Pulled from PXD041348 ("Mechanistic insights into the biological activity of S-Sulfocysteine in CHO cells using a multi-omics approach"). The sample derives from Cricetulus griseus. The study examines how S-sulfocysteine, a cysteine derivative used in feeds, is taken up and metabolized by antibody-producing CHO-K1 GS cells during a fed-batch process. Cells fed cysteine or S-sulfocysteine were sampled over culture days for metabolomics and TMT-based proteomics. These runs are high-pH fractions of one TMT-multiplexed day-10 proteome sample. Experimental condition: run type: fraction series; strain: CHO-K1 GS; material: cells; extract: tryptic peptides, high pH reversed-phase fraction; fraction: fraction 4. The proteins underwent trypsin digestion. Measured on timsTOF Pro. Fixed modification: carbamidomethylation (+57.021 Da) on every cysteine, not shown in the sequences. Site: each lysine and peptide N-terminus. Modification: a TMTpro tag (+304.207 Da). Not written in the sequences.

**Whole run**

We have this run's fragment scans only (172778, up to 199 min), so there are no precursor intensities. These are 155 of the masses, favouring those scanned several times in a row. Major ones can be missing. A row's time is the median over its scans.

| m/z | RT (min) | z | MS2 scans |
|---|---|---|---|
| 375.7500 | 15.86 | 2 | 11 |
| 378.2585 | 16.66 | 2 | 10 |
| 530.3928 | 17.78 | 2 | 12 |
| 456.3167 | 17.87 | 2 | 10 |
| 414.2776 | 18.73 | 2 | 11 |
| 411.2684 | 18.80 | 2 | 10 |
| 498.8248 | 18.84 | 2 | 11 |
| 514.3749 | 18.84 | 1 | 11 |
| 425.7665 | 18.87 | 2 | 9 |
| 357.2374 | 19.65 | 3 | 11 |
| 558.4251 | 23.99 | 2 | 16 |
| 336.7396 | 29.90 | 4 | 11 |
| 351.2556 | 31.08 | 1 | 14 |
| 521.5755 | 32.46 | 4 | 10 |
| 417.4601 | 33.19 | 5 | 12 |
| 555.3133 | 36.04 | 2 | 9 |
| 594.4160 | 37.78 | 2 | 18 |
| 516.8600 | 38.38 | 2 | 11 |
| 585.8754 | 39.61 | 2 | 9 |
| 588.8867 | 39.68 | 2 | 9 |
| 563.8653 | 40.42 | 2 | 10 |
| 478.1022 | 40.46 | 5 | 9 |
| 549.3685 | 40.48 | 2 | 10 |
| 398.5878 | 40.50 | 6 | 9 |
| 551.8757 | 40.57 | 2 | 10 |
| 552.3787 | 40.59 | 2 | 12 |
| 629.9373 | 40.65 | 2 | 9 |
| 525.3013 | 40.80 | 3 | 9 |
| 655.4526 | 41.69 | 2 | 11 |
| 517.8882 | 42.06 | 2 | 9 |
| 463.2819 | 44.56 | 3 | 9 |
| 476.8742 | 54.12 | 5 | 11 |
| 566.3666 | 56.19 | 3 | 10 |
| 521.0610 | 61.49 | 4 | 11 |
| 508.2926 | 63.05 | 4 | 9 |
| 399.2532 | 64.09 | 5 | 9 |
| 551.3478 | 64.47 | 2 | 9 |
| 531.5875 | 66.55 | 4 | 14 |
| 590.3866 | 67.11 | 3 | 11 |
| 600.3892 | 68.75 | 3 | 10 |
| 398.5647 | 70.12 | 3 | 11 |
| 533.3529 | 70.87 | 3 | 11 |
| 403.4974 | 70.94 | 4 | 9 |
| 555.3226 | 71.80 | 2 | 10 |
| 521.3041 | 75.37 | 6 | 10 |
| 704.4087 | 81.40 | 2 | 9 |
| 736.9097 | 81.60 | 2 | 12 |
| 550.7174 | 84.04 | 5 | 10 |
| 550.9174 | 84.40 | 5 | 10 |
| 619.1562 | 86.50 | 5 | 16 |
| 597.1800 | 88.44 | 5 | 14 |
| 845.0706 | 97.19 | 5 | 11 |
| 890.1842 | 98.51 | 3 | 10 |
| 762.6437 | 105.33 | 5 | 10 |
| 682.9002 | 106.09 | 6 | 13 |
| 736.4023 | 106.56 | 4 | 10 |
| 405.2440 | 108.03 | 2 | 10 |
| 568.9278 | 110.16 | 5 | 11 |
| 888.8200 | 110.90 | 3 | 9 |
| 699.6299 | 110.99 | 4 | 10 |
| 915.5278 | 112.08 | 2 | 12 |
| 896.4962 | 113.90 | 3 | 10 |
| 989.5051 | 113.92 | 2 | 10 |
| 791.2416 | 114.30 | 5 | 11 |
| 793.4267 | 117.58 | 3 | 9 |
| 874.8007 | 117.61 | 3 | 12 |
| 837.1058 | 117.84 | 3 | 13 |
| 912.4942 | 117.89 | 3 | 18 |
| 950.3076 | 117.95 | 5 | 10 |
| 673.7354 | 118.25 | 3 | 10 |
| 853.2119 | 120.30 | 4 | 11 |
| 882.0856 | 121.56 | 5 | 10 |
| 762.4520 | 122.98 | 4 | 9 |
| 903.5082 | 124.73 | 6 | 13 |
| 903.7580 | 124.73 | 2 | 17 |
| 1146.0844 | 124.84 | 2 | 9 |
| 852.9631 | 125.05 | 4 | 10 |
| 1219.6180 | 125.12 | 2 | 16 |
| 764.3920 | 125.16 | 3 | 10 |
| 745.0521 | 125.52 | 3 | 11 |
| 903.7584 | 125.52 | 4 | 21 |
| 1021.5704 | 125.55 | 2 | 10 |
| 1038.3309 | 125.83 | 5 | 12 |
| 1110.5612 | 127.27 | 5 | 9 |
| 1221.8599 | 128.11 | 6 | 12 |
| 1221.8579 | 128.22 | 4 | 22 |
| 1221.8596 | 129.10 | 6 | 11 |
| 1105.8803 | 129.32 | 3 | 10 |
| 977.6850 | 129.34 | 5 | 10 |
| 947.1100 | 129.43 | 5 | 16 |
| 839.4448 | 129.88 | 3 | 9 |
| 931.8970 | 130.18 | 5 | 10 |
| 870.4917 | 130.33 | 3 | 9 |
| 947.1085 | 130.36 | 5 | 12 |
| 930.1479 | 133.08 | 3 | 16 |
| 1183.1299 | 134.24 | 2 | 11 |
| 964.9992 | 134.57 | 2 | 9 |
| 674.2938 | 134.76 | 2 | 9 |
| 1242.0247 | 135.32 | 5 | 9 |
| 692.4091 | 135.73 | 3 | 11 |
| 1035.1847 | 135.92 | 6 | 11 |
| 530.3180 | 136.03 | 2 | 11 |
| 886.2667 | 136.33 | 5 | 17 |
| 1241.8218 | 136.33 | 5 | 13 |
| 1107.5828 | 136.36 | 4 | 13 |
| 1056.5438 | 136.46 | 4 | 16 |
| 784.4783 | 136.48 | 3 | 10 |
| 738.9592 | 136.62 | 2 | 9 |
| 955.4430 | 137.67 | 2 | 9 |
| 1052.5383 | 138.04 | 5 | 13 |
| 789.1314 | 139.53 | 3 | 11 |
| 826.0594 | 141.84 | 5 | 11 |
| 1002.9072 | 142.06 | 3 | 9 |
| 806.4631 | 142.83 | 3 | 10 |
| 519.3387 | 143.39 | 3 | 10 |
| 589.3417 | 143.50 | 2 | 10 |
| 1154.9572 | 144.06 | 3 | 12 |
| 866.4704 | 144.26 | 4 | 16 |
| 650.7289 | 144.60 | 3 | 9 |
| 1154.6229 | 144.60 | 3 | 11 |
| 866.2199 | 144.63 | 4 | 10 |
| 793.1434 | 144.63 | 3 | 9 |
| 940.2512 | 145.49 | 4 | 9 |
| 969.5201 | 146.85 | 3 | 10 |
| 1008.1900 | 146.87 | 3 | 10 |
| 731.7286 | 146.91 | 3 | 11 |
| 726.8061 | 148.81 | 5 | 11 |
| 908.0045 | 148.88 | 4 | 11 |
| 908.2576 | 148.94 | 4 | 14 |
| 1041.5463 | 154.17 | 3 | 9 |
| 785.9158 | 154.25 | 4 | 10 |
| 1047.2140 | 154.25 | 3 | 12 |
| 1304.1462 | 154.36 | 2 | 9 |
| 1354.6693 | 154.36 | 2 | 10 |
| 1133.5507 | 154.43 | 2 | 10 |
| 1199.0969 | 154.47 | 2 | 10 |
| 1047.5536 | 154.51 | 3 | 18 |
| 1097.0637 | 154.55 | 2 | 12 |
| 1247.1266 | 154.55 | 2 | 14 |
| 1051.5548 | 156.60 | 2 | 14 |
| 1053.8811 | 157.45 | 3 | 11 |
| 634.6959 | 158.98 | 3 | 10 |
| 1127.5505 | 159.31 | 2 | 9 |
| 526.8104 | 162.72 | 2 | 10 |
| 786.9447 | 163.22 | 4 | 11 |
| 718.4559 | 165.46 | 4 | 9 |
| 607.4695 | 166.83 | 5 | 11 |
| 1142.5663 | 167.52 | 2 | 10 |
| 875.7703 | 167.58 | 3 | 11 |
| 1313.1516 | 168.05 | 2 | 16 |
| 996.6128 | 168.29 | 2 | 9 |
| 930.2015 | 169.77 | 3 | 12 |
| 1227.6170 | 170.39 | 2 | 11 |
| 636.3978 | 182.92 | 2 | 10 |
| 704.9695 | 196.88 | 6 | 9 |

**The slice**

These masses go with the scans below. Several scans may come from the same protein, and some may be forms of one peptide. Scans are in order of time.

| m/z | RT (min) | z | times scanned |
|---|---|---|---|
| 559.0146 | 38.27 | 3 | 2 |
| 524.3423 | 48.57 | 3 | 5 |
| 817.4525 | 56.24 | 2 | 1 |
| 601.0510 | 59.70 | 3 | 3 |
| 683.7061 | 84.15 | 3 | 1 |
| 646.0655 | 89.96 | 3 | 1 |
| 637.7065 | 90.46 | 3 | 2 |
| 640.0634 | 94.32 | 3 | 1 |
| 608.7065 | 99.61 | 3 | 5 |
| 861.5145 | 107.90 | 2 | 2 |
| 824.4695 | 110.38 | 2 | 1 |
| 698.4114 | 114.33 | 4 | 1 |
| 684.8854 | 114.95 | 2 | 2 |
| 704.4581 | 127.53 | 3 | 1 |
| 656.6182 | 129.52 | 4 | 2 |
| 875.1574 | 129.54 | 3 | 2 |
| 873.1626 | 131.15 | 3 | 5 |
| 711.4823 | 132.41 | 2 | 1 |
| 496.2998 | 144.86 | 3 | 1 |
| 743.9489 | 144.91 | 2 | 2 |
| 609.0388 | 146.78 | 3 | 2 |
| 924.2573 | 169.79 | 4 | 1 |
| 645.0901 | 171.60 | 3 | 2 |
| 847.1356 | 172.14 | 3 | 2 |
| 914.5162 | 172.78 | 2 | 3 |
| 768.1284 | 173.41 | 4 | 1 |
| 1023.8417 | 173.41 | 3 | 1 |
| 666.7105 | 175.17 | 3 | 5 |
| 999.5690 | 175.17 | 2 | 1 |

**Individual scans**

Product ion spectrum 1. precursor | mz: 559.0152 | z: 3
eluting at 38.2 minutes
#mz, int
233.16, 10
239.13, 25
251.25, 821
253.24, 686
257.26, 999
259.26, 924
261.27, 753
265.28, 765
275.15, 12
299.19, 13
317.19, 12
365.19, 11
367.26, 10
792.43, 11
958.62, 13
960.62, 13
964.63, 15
Potential peptides:
#1 QNTGSKK (45%)
Protein: Heterogeneous nuclear ribonucleoprotein U (Hnrnpu, A0A8C2MT42), if the peptide is right
Peak annotations:
792.43	b(5)

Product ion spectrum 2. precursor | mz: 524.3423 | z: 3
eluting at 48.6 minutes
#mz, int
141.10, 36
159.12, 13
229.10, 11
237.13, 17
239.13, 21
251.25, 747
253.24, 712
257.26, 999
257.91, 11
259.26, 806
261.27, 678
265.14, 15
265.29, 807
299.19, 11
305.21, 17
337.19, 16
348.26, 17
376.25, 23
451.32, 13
Potential peptides:
#1 APASGKK (45%)
Protein: Histone H2A (LOC100757539, G3I968), if the peptide is right
Peak annotations:
305.21	tag ion
348.26	a(1)
376.25	b(1)
451.32	y(1)

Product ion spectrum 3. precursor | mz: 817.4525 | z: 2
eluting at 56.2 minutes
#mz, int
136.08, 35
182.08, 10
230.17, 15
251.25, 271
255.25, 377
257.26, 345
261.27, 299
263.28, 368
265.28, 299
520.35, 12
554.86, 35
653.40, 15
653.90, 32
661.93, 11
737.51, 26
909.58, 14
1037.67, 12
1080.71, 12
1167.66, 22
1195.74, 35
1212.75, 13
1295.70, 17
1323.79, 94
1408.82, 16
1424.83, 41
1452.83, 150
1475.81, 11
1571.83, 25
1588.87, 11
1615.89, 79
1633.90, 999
Potential peptides:
#1 KATQASQEY (90%)
Protein: Histone H2A (LOC100757539, G3I968)
Peak annotations:
136.08	imm. Y
182.08	y(1)
554.86	b(5)^2
653.40	b(7)-H2O^2
653.90	b(7)-NH3^2
737.51	b(1)
1037.67	b(4)
1195.74	b(6)
1323.79	b(7)
1452.83	b(8)

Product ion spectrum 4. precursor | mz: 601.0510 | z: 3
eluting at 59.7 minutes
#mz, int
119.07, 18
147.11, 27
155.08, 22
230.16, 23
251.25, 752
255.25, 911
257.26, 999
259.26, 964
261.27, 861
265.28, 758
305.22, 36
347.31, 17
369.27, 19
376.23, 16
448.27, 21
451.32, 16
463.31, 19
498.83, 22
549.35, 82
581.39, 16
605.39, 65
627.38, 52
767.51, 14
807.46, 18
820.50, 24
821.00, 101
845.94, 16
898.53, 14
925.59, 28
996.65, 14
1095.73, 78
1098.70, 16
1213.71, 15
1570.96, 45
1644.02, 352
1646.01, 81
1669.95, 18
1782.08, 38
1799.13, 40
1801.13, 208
Potential peptides:
#1 KTSATVGPK (90%)
Protein: Histone H2A (LOC100757539, G3I968)
Peak annotations:
369.27	b(1)^2
451.32	y(1)
463.31	b(3)^2
549.35	b(5)^2
605.39	y(3)
627.38	b(7)^2
925.59	b(3)
996.65	b(4)
1801.13	precursor

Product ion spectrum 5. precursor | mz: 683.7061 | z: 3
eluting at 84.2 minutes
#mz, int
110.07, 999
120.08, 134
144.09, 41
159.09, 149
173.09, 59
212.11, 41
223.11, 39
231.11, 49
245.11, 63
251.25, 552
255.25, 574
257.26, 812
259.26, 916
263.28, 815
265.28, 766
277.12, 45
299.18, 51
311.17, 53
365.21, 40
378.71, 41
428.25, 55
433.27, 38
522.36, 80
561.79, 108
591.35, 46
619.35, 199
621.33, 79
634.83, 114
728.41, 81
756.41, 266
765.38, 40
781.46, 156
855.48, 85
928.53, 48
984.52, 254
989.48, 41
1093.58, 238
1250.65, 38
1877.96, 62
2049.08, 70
Potential peptides:
#1 QWHVEHFVCAK (99%)
Protein: LIM and senescent cell antigen-like-containing domain protein (I79_010647, G3HJ13)
Peak annotations:
110.07	imm. H
120.08	imm. F
159.09	imm. W
378.71	b(3)^2
428.25	b(4)^2
433.27	b(1)
522.36	y(2)
591.35	a(2)
619.35	b(2)
634.83	b(7)^2
728.41	a(3)
756.41	b(3)
781.46	y(4)
855.48	b(4)
928.53	y(5)
984.52	b(5)
1250.65	b(7)-H2O

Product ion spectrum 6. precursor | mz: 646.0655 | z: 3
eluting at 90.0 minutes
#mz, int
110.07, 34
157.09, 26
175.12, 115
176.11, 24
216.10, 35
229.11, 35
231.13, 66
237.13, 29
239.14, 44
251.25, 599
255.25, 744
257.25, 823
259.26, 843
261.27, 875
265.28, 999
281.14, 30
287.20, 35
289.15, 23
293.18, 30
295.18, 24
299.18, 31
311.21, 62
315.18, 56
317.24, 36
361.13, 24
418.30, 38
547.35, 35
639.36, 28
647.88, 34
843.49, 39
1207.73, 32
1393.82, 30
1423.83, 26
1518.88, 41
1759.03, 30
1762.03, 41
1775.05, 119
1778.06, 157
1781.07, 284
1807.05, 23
Potential peptides:
#1 LKNENSQLLLR (90%)
Protein: Calcium-binding and coiled-coil domain-containing protein 2 (Calcoco2, G3HJN1)
Peak annotations:
175.12	y(1)
418.30	b(1)
547.35	b(4)^2
843.49	y(7)
1207.73	b(5)
1518.88	y(10)

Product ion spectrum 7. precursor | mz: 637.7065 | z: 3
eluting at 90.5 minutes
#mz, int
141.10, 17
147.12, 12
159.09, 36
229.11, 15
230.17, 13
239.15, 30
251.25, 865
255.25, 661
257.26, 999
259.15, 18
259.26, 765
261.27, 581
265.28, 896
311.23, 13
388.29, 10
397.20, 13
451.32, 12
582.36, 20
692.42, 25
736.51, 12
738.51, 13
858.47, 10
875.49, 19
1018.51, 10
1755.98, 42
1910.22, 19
Potential peptides:
#1 GKVCFEMK (90%)
Protein: Heterogeneous nuclear ribonucleoprotein U (Hnrnpu, A0A8C2MT42)
Peak annotations:
451.32	y(1)
582.36	y(2)
858.47	y(4)
1018.51	y(5)

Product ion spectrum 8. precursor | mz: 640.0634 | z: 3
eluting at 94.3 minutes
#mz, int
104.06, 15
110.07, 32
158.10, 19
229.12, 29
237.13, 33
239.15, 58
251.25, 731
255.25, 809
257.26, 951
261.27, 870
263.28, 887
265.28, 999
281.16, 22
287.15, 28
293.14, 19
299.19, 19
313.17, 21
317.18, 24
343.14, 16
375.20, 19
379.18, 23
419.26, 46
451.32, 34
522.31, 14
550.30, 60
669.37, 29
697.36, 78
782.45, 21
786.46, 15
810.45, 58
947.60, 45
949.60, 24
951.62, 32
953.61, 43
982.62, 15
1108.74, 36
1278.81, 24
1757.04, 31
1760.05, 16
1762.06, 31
Potential peptides:
#1 NMFLPQKK (90%)
Protein: Cullin-5 (H671_4g12082, A0A061IAE3)
Peak annotations:
419.26	b(1)
451.32	y(1)
550.30	b(2)
669.37	a(3)
697.36	b(3)
782.45	a(4)
810.45	b(4)

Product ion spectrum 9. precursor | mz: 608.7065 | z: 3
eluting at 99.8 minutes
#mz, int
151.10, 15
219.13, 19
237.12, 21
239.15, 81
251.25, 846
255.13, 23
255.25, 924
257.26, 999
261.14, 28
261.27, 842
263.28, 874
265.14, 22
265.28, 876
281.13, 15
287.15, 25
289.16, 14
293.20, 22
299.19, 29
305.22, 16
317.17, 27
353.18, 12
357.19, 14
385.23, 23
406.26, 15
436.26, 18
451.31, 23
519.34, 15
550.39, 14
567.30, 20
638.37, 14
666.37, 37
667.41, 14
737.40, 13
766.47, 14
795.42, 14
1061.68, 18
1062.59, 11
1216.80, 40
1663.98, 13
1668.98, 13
Potential peptides:
#1 MMVAGFKK (90%)
Protein: Heterogeneous nuclear ribonucleoprotein U (Hnrnpu, A0A8C2MT42)
Peak annotations:
305.22	tag ion
436.26	b(1)
451.31	y(1)
567.30	b(2)
638.37	a(3)
666.37	b(3)
737.40	b(4)

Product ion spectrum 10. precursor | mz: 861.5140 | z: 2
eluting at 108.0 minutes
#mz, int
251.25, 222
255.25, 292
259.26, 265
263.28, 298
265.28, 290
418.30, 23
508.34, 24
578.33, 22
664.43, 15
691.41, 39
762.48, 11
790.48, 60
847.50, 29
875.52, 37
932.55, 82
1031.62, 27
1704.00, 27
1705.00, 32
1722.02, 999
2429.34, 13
Potential peptides:
#1 ICIVGPNGVGK (90%)
Protein: ATP-binding cassette sub-family F member 1 (Abcf1, A0A9J7J6T0)
Peak annotations:
418.30	b(1)
508.34	y(2)
664.43	y(4)
691.41	b(3)
762.48	a(4)
790.48	b(4)
847.50	b(5)
875.52	y(6)
932.55	y(7)
1031.62	y(8)
1722.02	precursor

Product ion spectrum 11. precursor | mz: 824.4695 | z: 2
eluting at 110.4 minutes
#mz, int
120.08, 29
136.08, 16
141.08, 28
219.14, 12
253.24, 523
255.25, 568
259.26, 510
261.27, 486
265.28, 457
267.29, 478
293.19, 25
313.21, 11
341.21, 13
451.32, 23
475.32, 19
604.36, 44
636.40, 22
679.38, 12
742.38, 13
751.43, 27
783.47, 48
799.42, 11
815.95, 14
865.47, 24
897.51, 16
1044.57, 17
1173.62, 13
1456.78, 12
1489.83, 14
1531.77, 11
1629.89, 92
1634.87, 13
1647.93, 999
Potential peptides:
#1 AVEFNFGQK (90%)
Protein: Heterogeneous nuclear ribonucleoprotein U (Hnrnpu, A0A8C2MT42)
Peak annotations:
120.08	imm. F
451.32	y(1)
475.32	b(2)
604.36	b(3)
636.40	y(3)
751.43	b(4)
783.47	y(4)
815.95	precursor-NH3^2
865.47	b(5)
897.51	y(5)
1044.57	y(6)
1173.62	y(7)
1647.93	precursor

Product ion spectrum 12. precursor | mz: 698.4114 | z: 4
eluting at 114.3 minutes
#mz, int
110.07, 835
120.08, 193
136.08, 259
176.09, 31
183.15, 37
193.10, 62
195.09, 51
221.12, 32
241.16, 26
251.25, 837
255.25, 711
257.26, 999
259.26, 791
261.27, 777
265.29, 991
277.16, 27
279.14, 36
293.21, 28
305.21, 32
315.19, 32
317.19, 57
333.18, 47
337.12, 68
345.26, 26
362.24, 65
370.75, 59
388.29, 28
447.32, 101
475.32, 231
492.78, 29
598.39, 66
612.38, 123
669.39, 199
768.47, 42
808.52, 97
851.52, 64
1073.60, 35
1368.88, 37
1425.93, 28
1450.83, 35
Potential peptides:
#1 GLHGVTFGYEGQKPLFK (95%)
Protein: ATP-binding cassette sub-family F member 1 (Abcf1, A0A9J7J6T0)
Peak annotations:
110.07	imm. H
120.08	imm. F
136.08	imm. Y
305.21	tag ion
362.24	b(1)
447.32	a(2)
475.32	b(2)
598.39	y(2)
612.38	b(3)
669.39	b(4)
768.47	b(5)
808.52	y(4)
1073.60	b(8)
1368.88	y(6)

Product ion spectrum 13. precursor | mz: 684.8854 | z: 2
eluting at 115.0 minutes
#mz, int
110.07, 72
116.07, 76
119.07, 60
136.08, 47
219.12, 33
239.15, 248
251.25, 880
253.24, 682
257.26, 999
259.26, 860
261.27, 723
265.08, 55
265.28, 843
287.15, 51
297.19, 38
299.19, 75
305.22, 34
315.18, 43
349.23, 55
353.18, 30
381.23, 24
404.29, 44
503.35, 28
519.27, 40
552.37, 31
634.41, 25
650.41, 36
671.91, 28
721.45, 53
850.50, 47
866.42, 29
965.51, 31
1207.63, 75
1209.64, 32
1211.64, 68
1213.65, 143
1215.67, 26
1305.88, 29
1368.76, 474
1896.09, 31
Potential peptides:
#1 VVFAELACR (90%)
Protein: ATP-binding cassette sub-family F member 1 (Abcf1, A0A9J7J6T0)
Peak annotations:
305.22	tag ion
404.29	b(1)
503.35	b(2)
519.27	y(4)
650.41	b(3)
721.45	b(4)
850.50	b(5)
866.42	y(7)
965.51	y(8)
1368.76	precursor

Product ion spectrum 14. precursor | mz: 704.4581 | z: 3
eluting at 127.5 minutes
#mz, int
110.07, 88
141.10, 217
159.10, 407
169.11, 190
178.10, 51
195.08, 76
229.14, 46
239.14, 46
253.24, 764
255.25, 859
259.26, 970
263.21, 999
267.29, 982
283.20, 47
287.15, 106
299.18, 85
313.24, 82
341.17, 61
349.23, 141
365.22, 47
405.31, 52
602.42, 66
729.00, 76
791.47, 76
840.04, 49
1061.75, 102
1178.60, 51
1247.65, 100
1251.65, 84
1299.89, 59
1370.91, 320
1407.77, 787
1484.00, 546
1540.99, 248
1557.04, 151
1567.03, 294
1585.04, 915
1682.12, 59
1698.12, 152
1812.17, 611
Potential peptides:
#1 RKPVLPALTINPAI (35%)
Protein: Dual specificity mitogen-activated protein kinase kinase 2 (Map2k2, A0A8C2M187), if the peptide is right
Peak annotations:
1370.91	b(7)
1484.00	b(8)
1557.04	a(9)
1567.03	b(9)-H2O
1585.04	b(9)
1698.12	b(10)
1812.17	b(11)

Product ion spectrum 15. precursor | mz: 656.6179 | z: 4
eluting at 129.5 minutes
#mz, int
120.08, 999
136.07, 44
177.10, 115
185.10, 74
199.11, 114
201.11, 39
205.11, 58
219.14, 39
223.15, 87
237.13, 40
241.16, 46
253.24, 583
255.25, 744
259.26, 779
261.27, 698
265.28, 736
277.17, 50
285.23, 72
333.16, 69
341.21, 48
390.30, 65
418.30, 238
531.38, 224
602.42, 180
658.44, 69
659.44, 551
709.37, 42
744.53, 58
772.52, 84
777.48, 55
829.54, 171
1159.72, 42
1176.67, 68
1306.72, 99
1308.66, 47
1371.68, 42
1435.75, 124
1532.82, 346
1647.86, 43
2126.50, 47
Potential peptides:
#1 ILAGLGFDPEMQNRPTQK (99%)
Protein: ATP-binding cassette sub-family F member 1 (Abcf1, A0A9J7J6T0)
Peak annotations:
120.08	imm. F
199.11	int. PT
390.30	a(1)
418.30	b(1)
531.38	b(2)
602.42	b(3)
659.44	b(4)
709.37	y(9)-H2O^2
744.53	a(5)
772.52	b(5)
777.48	y(4)
829.54	b(6)
1306.72	y(8)
1435.75	y(9)
1532.82	y(10)
1647.86	y(11)

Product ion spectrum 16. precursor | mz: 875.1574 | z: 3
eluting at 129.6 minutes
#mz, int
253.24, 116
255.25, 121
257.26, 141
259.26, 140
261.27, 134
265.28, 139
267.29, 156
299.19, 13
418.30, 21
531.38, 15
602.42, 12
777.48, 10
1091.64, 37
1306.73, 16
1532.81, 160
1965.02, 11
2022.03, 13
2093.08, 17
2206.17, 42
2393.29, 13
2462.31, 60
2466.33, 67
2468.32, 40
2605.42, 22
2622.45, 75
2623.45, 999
The same neutral mass as scan 15, in a different charge state and at about the same time. Shared peaks include scan 15's b(1), b(2), b(3), y(4), y(8) and y(10).
Potential peptides:
#1 ILAGLGFDPEMQNRPTQK (90%)
Protein: ATP-binding cassette sub-family F member 1 (Abcf1, A0A9J7J6T0)
Peak annotations:
418.30	b(1)
531.38	b(2)
602.42	b(3)
777.48	y(4)
1091.64	b(8)
1306.73	y(8)
1532.81	y(10)
1965.02	y(14)
2022.03	y(15)
2093.08	y(16)
2206.17	y(17)
2623.45	precursor

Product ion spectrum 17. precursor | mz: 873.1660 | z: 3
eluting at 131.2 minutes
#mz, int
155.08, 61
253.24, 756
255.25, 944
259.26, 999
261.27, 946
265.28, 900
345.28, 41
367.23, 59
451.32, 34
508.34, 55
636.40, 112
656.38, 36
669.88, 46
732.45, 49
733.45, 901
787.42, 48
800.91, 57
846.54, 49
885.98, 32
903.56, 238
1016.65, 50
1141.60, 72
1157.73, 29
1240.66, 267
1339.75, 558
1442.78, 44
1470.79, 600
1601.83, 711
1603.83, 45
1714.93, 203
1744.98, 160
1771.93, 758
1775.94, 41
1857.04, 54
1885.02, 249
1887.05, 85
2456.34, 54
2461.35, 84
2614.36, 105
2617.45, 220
Potential peptides:
#1 KDCEVVMMIGLPGAGK (99%)
Protein: Heterogeneous nuclear ribonucleoprotein U (Hnrnpu, A0A8C2MT42)
Peak annotations:
155.08	int. PG
367.23	y(5)^2
451.32	y(1)
508.34	y(2)
636.40	y(4)
733.45	y(5)
846.54	y(6)
903.56	y(7)
1016.65	y(8)
1141.60	b(4)
1240.66	b(5)
1339.75	b(6)
1470.79	b(7)
1601.83	b(8)
1714.93	b(9)
1771.93	b(10)
1885.02	b(11)

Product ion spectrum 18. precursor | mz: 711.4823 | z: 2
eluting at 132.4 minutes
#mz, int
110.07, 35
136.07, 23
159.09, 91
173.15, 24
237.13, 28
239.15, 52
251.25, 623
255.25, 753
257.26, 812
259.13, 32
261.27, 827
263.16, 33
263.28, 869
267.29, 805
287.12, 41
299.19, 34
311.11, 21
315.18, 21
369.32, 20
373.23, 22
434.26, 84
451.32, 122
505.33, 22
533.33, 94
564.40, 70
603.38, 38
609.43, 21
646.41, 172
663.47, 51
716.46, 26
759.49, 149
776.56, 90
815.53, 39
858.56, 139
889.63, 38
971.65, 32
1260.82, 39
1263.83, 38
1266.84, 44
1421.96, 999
Potential peptides:
#1 EVLLVLK (85%)
Protein: Cullin-5 (H671_4g12082, A0A061IAE3)
Peak annotations:
434.26	b(1)
451.32	y(1)
505.33	a(2)
533.33	b(2)
564.40	y(2)
646.41	b(3)
663.47	y(3)
759.49	b(4)
776.56	y(4)
858.56	b(5)
889.63	y(5)
971.65	b(6)
1421.96	precursor

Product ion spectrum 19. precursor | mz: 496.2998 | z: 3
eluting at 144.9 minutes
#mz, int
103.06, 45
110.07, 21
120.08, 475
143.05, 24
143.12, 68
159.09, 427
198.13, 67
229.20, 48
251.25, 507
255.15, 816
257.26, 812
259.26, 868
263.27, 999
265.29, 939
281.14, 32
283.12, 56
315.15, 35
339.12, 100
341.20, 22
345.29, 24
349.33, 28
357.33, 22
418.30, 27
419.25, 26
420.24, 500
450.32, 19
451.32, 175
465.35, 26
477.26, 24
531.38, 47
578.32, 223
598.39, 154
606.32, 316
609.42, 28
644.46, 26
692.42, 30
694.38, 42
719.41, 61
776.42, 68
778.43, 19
Potential peptides:
#1 DWIGIFK (99%)
Protein: Calcium-binding and coiled-coil domain-containing protein 2 (Calcoco2, G3HJN1)
Peak annotations:
120.08	imm. F
159.09	imm. W
420.24	b(1)
451.32	y(1)
578.32	a(2)
598.39	y(2)
606.32	b(2)
719.41	b(3)
776.42	b(4)

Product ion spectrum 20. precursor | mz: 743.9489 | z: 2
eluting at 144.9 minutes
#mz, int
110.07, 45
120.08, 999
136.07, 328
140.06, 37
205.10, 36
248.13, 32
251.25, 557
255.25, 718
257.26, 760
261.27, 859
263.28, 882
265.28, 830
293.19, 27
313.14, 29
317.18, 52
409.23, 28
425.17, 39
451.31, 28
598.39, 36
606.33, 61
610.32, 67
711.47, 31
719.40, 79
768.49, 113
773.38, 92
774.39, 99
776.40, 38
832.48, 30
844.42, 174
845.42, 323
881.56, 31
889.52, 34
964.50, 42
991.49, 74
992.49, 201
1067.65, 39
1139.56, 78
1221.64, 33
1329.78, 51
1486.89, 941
The same neutral mass as scan 19, at another charge and at about the same time. The peaks in common include scan 19's b(3), y(1) and y(2).
Potential peptides:
#1 DWIGIFK (99%)
Protein: Calcium-binding and coiled-coil domain-containing protein 2 (Calcoco2, G3HJN1)
Peak annotations:
120.08	imm. F
451.31	y(1)
598.39	y(2)
711.47	y(3)
719.40	b(3)
768.49	y(4)
881.56	y(5)
889.52	b(5)
1067.65	y(6)
1486.89	precursor

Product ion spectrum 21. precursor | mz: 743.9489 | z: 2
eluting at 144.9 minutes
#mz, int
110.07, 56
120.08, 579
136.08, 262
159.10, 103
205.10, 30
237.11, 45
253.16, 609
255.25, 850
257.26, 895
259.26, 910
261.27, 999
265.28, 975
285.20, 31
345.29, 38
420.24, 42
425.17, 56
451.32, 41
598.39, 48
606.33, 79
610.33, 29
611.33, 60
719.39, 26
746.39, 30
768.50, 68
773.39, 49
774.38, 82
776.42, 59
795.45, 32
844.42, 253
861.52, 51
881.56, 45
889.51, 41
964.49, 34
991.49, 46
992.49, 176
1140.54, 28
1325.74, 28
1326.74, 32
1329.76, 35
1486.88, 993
The same precursor as scan 20 and at about the same time. Recurring here: scan 20's b(5), y(1), y(2) and y(4).
Potential peptides:
#1 DWIGIFK (90%)
Protein: Calcium-binding and coiled-coil domain-containing protein 2 (Calcoco2, G3HJN1)
Peak annotations:
120.08	imm. F
420.24	b(1)
451.32	y(1)
598.39	y(2)
606.33	b(2)
768.50	y(4)
776.42	b(4)
861.52	a(5)
889.51	b(5)
1486.88	precursor

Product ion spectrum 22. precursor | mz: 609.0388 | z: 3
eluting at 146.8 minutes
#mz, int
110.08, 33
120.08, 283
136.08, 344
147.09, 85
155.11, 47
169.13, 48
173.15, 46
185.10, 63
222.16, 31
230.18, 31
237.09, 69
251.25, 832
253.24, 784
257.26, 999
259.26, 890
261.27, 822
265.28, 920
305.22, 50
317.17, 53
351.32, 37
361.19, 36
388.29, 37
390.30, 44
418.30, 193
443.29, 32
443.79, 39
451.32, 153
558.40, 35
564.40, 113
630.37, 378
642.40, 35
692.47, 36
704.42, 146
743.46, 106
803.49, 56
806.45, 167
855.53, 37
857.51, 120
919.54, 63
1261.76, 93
Potential peptides:
#1 LPDINIYQLK (99%)
Protein: [histone H3]-lysine(4) N-trimethyltransferase (Smyd3, A0A8C2MIA4)
Peak annotations:
136.08	imm. Y
305.22	tag ion
390.30	a(1)
418.30	b(1)
451.32	y(1)
564.40	y(2)
630.37	b(3)
692.47	y(3)
704.42	y(9)^2
743.46	b(4)
855.53	y(4)
857.51	b(5)

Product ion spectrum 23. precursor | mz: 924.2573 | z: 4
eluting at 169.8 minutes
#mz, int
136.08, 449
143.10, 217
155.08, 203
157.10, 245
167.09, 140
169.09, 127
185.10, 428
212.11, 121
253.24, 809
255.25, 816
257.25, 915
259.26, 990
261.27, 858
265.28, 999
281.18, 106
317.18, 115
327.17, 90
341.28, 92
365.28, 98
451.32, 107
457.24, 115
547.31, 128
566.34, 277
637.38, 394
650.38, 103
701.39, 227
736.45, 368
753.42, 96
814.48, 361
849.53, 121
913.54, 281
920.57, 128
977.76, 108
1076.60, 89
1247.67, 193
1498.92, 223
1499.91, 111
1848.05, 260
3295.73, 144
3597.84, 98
Potential peptides:
#1 QNPGLVYGNPYSGIQESSPPSLLAAIVADK (90%)
Protein: Calcium-binding and coiled-coil domain-containing protein 2 (Calcoco2, G3HJN1)
Peak annotations:
136.08	imm. Y
451.32	y(1)
547.31	b(2)
566.34	y(2)
637.38	y(3)
701.39	b(4)
736.45	y(4)
814.48	b(5)
849.53	y(5)
913.54	b(6)
920.57	y(6)
1076.60	b(7)
1247.67	b(9)
1498.92	y(12)

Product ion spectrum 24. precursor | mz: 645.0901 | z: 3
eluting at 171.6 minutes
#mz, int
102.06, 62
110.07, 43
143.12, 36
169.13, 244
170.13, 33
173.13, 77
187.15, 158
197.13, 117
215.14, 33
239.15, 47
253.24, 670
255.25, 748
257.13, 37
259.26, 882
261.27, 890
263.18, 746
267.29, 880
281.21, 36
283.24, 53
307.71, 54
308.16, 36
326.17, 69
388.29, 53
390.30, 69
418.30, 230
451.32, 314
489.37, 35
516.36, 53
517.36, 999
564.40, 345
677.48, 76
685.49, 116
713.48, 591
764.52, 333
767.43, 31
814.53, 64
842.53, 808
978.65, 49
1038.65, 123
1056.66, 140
Potential peptides:
#1 IVPVEITISLLK (99%)
Protein: UMP-CMP kinase (Cmpk1, A0A9J7FEN5)
Peak annotations:
308.16	int. PVE-H2O
326.17	int. PVE
390.30	a(1)
418.30	b(1)
451.32	y(1)
489.37	a(2)
517.36	b(2)
564.40	y(2)
677.48	y(3)
685.49	a(4)
713.48	b(4)
764.52	y(4)
814.53	a(5)
842.53	b(5)
978.65	y(6)
1038.65	b(7)-H2O
1056.66	b(7)

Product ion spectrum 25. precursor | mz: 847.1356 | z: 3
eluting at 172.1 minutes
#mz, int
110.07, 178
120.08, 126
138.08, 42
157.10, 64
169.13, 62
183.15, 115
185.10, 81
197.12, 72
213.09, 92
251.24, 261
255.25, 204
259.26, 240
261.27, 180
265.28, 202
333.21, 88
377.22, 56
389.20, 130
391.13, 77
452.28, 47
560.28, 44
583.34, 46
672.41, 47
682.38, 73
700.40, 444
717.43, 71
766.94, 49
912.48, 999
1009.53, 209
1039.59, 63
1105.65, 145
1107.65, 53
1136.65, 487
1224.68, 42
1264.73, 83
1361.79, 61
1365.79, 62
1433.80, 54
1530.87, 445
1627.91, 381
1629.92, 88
Potential peptides:
#1 FTFPDPPPLSPPVLGLHGVTF (90%)
Protein: ATP-binding cassette sub-family F member 1 (Abcf1, A0A9J7J6T0)
Peak annotations:
110.07	imm. H
120.08	imm. F
157.10	int. GV
213.09	int. PD
452.28	b(1)
560.28	y(5)
672.41	a(3)
682.38	b(3)-H2O
700.40	b(3)
912.48	b(5)
1009.53	b(6)
1039.59	y(10)
1136.65	y(11)
1433.80	y(14)
1530.87	y(15)
1627.91	y(16)

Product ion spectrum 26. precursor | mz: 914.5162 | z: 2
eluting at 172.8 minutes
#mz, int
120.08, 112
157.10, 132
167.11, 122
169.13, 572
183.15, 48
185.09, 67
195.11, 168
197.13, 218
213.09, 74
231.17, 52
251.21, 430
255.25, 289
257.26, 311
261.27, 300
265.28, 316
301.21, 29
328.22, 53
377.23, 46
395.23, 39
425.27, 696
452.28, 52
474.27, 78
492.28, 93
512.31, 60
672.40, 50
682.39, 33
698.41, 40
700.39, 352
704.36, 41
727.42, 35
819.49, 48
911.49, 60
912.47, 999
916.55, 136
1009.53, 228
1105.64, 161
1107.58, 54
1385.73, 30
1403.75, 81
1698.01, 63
Against scan 25, this peptide measures about 711.37 Da lighter. Recurring here: that scan's b(1), b(3), b(5) and b(6). Moved by the same mass: scan 25's y(10) to 328.22 (y(3) here), y(11) to 425.27 (y(4) here), y(15) to 819.49 (y(8) here), y(16) to 916.55 (y(9) here).
Potential peptides:
#1 FTFPDPPPLSPPVL (99%)
Protein: ATP-binding cassette sub-family F member 1 (Abcf1, A0A9J7J6T0)
Peak annotations:
120.08	imm. F
169.13	int. PV-CO
185.09	int. SP
195.11	int. PP
197.13	int. PV
328.22	y(3)
395.23	int. PPLS
425.27	y(4)
452.28	b(1)
492.28	int. PPPLS
512.31	y(5)
672.40	a(3)
682.39	b(3)-H2O
700.39	b(3)
819.49	y(8)
912.47	b(5)
916.55	y(9)
1009.53	b(6)
1385.73	b(10)-H2O
1403.75	b(10)

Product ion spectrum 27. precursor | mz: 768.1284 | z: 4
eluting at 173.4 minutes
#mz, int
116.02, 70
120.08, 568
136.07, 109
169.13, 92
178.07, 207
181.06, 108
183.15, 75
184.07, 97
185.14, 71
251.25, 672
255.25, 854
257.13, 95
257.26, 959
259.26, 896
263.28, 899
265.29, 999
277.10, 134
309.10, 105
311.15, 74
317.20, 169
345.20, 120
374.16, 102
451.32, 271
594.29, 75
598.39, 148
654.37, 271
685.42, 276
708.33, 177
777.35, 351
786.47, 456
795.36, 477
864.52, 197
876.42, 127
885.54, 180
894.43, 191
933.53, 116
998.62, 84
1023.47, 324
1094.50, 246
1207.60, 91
Potential peptides:
#1 ECNSVEALMECCVNALVTSFK (99%)
Protein: Cullin-5 (H671_4g12082, A0A061IAE3)
Peak annotations:
120.08	imm. F
451.32	y(1)
594.29	b(2)
598.39	y(2)
685.42	y(3)
708.33	b(3)
777.35	b(4)-H2O
786.47	y(4)
795.36	b(4)
876.42	b(5)-H2O
885.54	y(5)
894.43	b(5)
998.62	y(6)
1023.47	b(6)
1094.50	b(7)
1207.60	b(8)

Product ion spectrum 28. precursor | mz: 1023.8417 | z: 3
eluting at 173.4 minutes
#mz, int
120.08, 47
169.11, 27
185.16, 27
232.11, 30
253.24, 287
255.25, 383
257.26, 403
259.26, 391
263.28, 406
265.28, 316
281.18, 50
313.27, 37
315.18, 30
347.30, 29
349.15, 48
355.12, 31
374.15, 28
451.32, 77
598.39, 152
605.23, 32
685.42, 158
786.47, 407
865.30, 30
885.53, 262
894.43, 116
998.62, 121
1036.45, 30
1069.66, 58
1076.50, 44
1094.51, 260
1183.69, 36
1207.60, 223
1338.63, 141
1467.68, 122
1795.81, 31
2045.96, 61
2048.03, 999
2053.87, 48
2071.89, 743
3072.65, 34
The same neutral mass as scan 27, at another charge and at about the same time. The peaks in common include that scan's b(7), b(8), y(1), y(2), y(3), y(4), y(5) and y(6).
Potential peptides:
#1 ECNSVEALMECCVNALVTSFK (99%)
Protein: Cullin-5 (H671_4g12082, A0A061IAE3)
Peak annotations:
120.08	imm. F
451.32	y(1)
598.39	y(2)
685.42	y(3)
786.47	y(4)
885.53	y(5)
894.43	b(5)
998.62	y(6)
1069.66	y(7)
1076.50	b(7)-H2O
1094.51	b(7)
1183.69	y(8)
1207.60	b(8)
1338.63	b(9)
1467.68	b(10)
2053.87	b(15)-H2O
2071.89	b(15)

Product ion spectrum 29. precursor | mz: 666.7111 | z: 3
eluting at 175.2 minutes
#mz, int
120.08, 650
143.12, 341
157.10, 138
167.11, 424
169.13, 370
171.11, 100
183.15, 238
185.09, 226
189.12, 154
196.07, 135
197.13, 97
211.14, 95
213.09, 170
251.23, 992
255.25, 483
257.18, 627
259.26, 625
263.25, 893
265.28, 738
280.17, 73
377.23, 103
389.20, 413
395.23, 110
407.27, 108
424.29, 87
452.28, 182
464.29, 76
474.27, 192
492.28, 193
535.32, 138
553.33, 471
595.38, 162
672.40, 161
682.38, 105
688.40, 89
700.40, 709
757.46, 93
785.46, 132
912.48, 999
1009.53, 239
Against scan 26, this peptide measures about 170.09 Da heavier. The peaks in common include scan 26's b(1), b(3), b(5) and b(6). Moved by the same mass: that scan's y(4) to 595.38 (y(6) here).
Potential peptides:
#1 FTFPDPPPLSPPVLGL (90%)
Protein: ATP-binding cassette sub-family F member 1 (Abcf1, A0A9J7J6T0)
Peak annotations:
120.08	imm. F
189.12	y(2)
395.23	int. PPLS
407.27	int. PPVL
424.29	a(1)
452.28	b(1)
464.29	int. PPVLG
492.28	int. PPPLS
535.32	b(2)-H2O
553.33	b(2)
595.38	y(6)
672.40	a(3)
682.38	b(3)-H2O
700.40	b(3)
912.48	b(5)
1009.53	b(6)

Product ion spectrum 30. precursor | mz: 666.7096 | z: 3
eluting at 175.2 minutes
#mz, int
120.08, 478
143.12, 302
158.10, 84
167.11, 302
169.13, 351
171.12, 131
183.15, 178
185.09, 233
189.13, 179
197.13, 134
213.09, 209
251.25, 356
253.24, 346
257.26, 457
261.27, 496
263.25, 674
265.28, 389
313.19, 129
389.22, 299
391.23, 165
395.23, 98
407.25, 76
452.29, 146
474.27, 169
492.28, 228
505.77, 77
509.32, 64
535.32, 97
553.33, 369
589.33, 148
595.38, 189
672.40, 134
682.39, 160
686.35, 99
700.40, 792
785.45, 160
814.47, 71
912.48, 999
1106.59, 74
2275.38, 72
The same precursor as scan 29 and at about the same time. Shared peaks include scan 29's b(1), b(2), b(3), b(5), y(2) and y(6).
Potential peptides:
#1 FTFPDPPPLSPPVLGL (90%)
Protein: ATP-binding cassette sub-family F member 1 (Abcf1, A0A9J7J6T0)
Peak annotations:
120.08	imm. F
189.13	y(2)
395.23	int. PPLS
452.29	b(1)
492.28	int. PPPLS
535.32	b(2)-H2O
553.33	b(2)
589.33	int. PPPLSP
595.38	y(6)
672.40	a(3)
682.39	b(3)-H2O
700.40	b(3)
912.48	b(5)
1106.59	b(7)

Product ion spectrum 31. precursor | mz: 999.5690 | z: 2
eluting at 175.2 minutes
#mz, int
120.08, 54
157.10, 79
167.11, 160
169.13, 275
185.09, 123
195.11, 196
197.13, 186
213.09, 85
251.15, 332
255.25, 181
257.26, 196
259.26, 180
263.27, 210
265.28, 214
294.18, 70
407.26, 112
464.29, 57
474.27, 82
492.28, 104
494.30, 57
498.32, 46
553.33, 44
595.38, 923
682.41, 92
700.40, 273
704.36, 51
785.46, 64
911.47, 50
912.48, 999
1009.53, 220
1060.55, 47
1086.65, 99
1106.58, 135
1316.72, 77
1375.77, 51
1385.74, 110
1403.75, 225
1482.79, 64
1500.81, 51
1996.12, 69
Same neutral mass as scan 29, at another charge and at about the same time. Recurring here: that scan's b(2), b(3), b(5), b(6) and y(6).
Potential peptides:
#1 FTFPDPPPLSPPVLGL (99%)
Protein: ATP-binding cassette sub-family F member 1 (Abcf1, A0A9J7J6T0)
Peak annotations:
120.08	imm. F
195.11	int. PP
294.18	int. PPV
407.26	int. PPVL
464.29	int. PPVLG
492.28	int. PPPLS
498.32	y(5)
553.33	b(2)
595.38	y(6)
682.41	y(7)
700.40	b(3)
912.48	b(5)
1009.53	b(6)
1086.65	y(11)
1106.58	b(7)
1316.72	b(9)
1385.74	b(10)-H2O
1403.75	b(10)
1482.79	b(11)-H2O
1500.81	b(11)

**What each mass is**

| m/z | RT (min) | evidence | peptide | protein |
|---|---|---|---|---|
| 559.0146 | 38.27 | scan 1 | QNTGSKK (only a guess) | Hnrnpu, if the peptide is right |
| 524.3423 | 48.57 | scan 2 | APASGKK (only a guess) | Histone H2A (G3I968), if the peptide is right |
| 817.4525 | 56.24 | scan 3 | KATQASQEY | Histone H2A (G3I968) |
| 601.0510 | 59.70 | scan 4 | KTSATVGPK | Histone H2A (G3I968) |
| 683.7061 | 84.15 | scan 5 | QWHVEHFVCAK | LIM and senescent cell antigen-like-containing domain protein (G3HJ13) |
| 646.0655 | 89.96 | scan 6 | LKNENSQLLLR | Calcoco2 |
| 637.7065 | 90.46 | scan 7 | GKVCFEMK | Hnrnpu |
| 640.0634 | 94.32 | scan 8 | NMFLPQKK | Cullin-5 (A0A061IAE3) |
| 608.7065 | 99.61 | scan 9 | MMVAGFKK | Hnrnpu |
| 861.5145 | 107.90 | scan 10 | ICIVGPNGVGK | Abcf1 |
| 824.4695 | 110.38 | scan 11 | AVEFNFGQK | Hnrnpu |
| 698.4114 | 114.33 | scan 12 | GLHGVTFGYEGQKPLFK | Abcf1 |
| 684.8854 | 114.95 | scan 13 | VVFAELACR | Abcf1 |
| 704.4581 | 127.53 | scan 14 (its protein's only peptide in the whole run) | RKPVLPALTINPAI (only a guess) | Map2k2, if the peptide is right (rests on one peptide) |
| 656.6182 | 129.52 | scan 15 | ILAGLGFDPEMQNRPTQK | Abcf1 |
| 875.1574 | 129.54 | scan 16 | ILAGLGFDPEMQNRPTQK | Abcf1 |
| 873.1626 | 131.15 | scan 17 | KDCEVVMMIGLPGAGK | Hnrnpu |
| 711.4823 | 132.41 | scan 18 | EVLLVLK | Cullin-5 (A0A061IAE3) |
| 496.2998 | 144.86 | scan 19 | DWIGIFK | Calcoco2 |
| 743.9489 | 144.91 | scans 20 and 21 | DWIGIFK | Calcoco2 |
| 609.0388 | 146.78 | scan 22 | LPDINIYQLK | Smyd3 |
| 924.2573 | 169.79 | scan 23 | QNPGLVYGNPYSGIQESSPPSLLAAIVADK | Calcoco2 |
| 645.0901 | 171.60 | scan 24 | IVPVEITISLLK | Cmpk1 |
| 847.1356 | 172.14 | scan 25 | FTFPDPPPLSPPVLGLHGVTF | Abcf1 |
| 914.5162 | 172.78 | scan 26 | FTFPDPPPLSPPVL | Abcf1 |
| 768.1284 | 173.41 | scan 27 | ECNSVEALMECCVNALVTSFK | Cullin-5 (A0A061IAE3) |
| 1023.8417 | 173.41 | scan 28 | ECNSVEALMECCVNALVTSFK | Cullin-5 (A0A061IAE3) |
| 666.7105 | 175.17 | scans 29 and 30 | FTFPDPPPLSPPVLGL | Abcf1 |
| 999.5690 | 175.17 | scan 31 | FTFPDPPPLSPPVLGL | Abcf1 |

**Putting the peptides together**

- Scans 3 and 4: 2 peptides of Histone H2A (LOC100757539, G3I968). These scans cover residues 120-128 and 135-143 of its 143 residues. Scan 2 may belong here too.
- Scans 6, 19, 20, 21 and 23: 3 peptides of Calcium-binding and coiled-coil domain-containing protein 2 (Calcoco2, G3HJN1). These scans cover residues 54-60, 261-271 and 368-397 of its 439 residues.
- Scans 7, 9, 11 and 17: 4 peptides of Heterogeneous nuclear ribonucleoprotein U (Hnrnpu, A0A8C2MT42). These scans cover residues 323-330, 445-453, 486-501 and 528-535 of its 815 residues. Scan 1 may belong here too.
- Scans 8, 18, 27 and 28: 3 peptides of Cullin-5 (H671_4g12082, A0A061IAE3). These scans cover residues 263-283, 445-451 and 753-760 of its 789 residues.
- Scans 10, 12, 13, 15, 16, 25, 26, 29, 30 and 31: 7 peptides of ATP-binding cassette sub-family F member 1 (Abcf1, A0A9J7J6T0). These scans cover residues 432-449, 610-640, 652-662 and 749-757 of its 843 residues.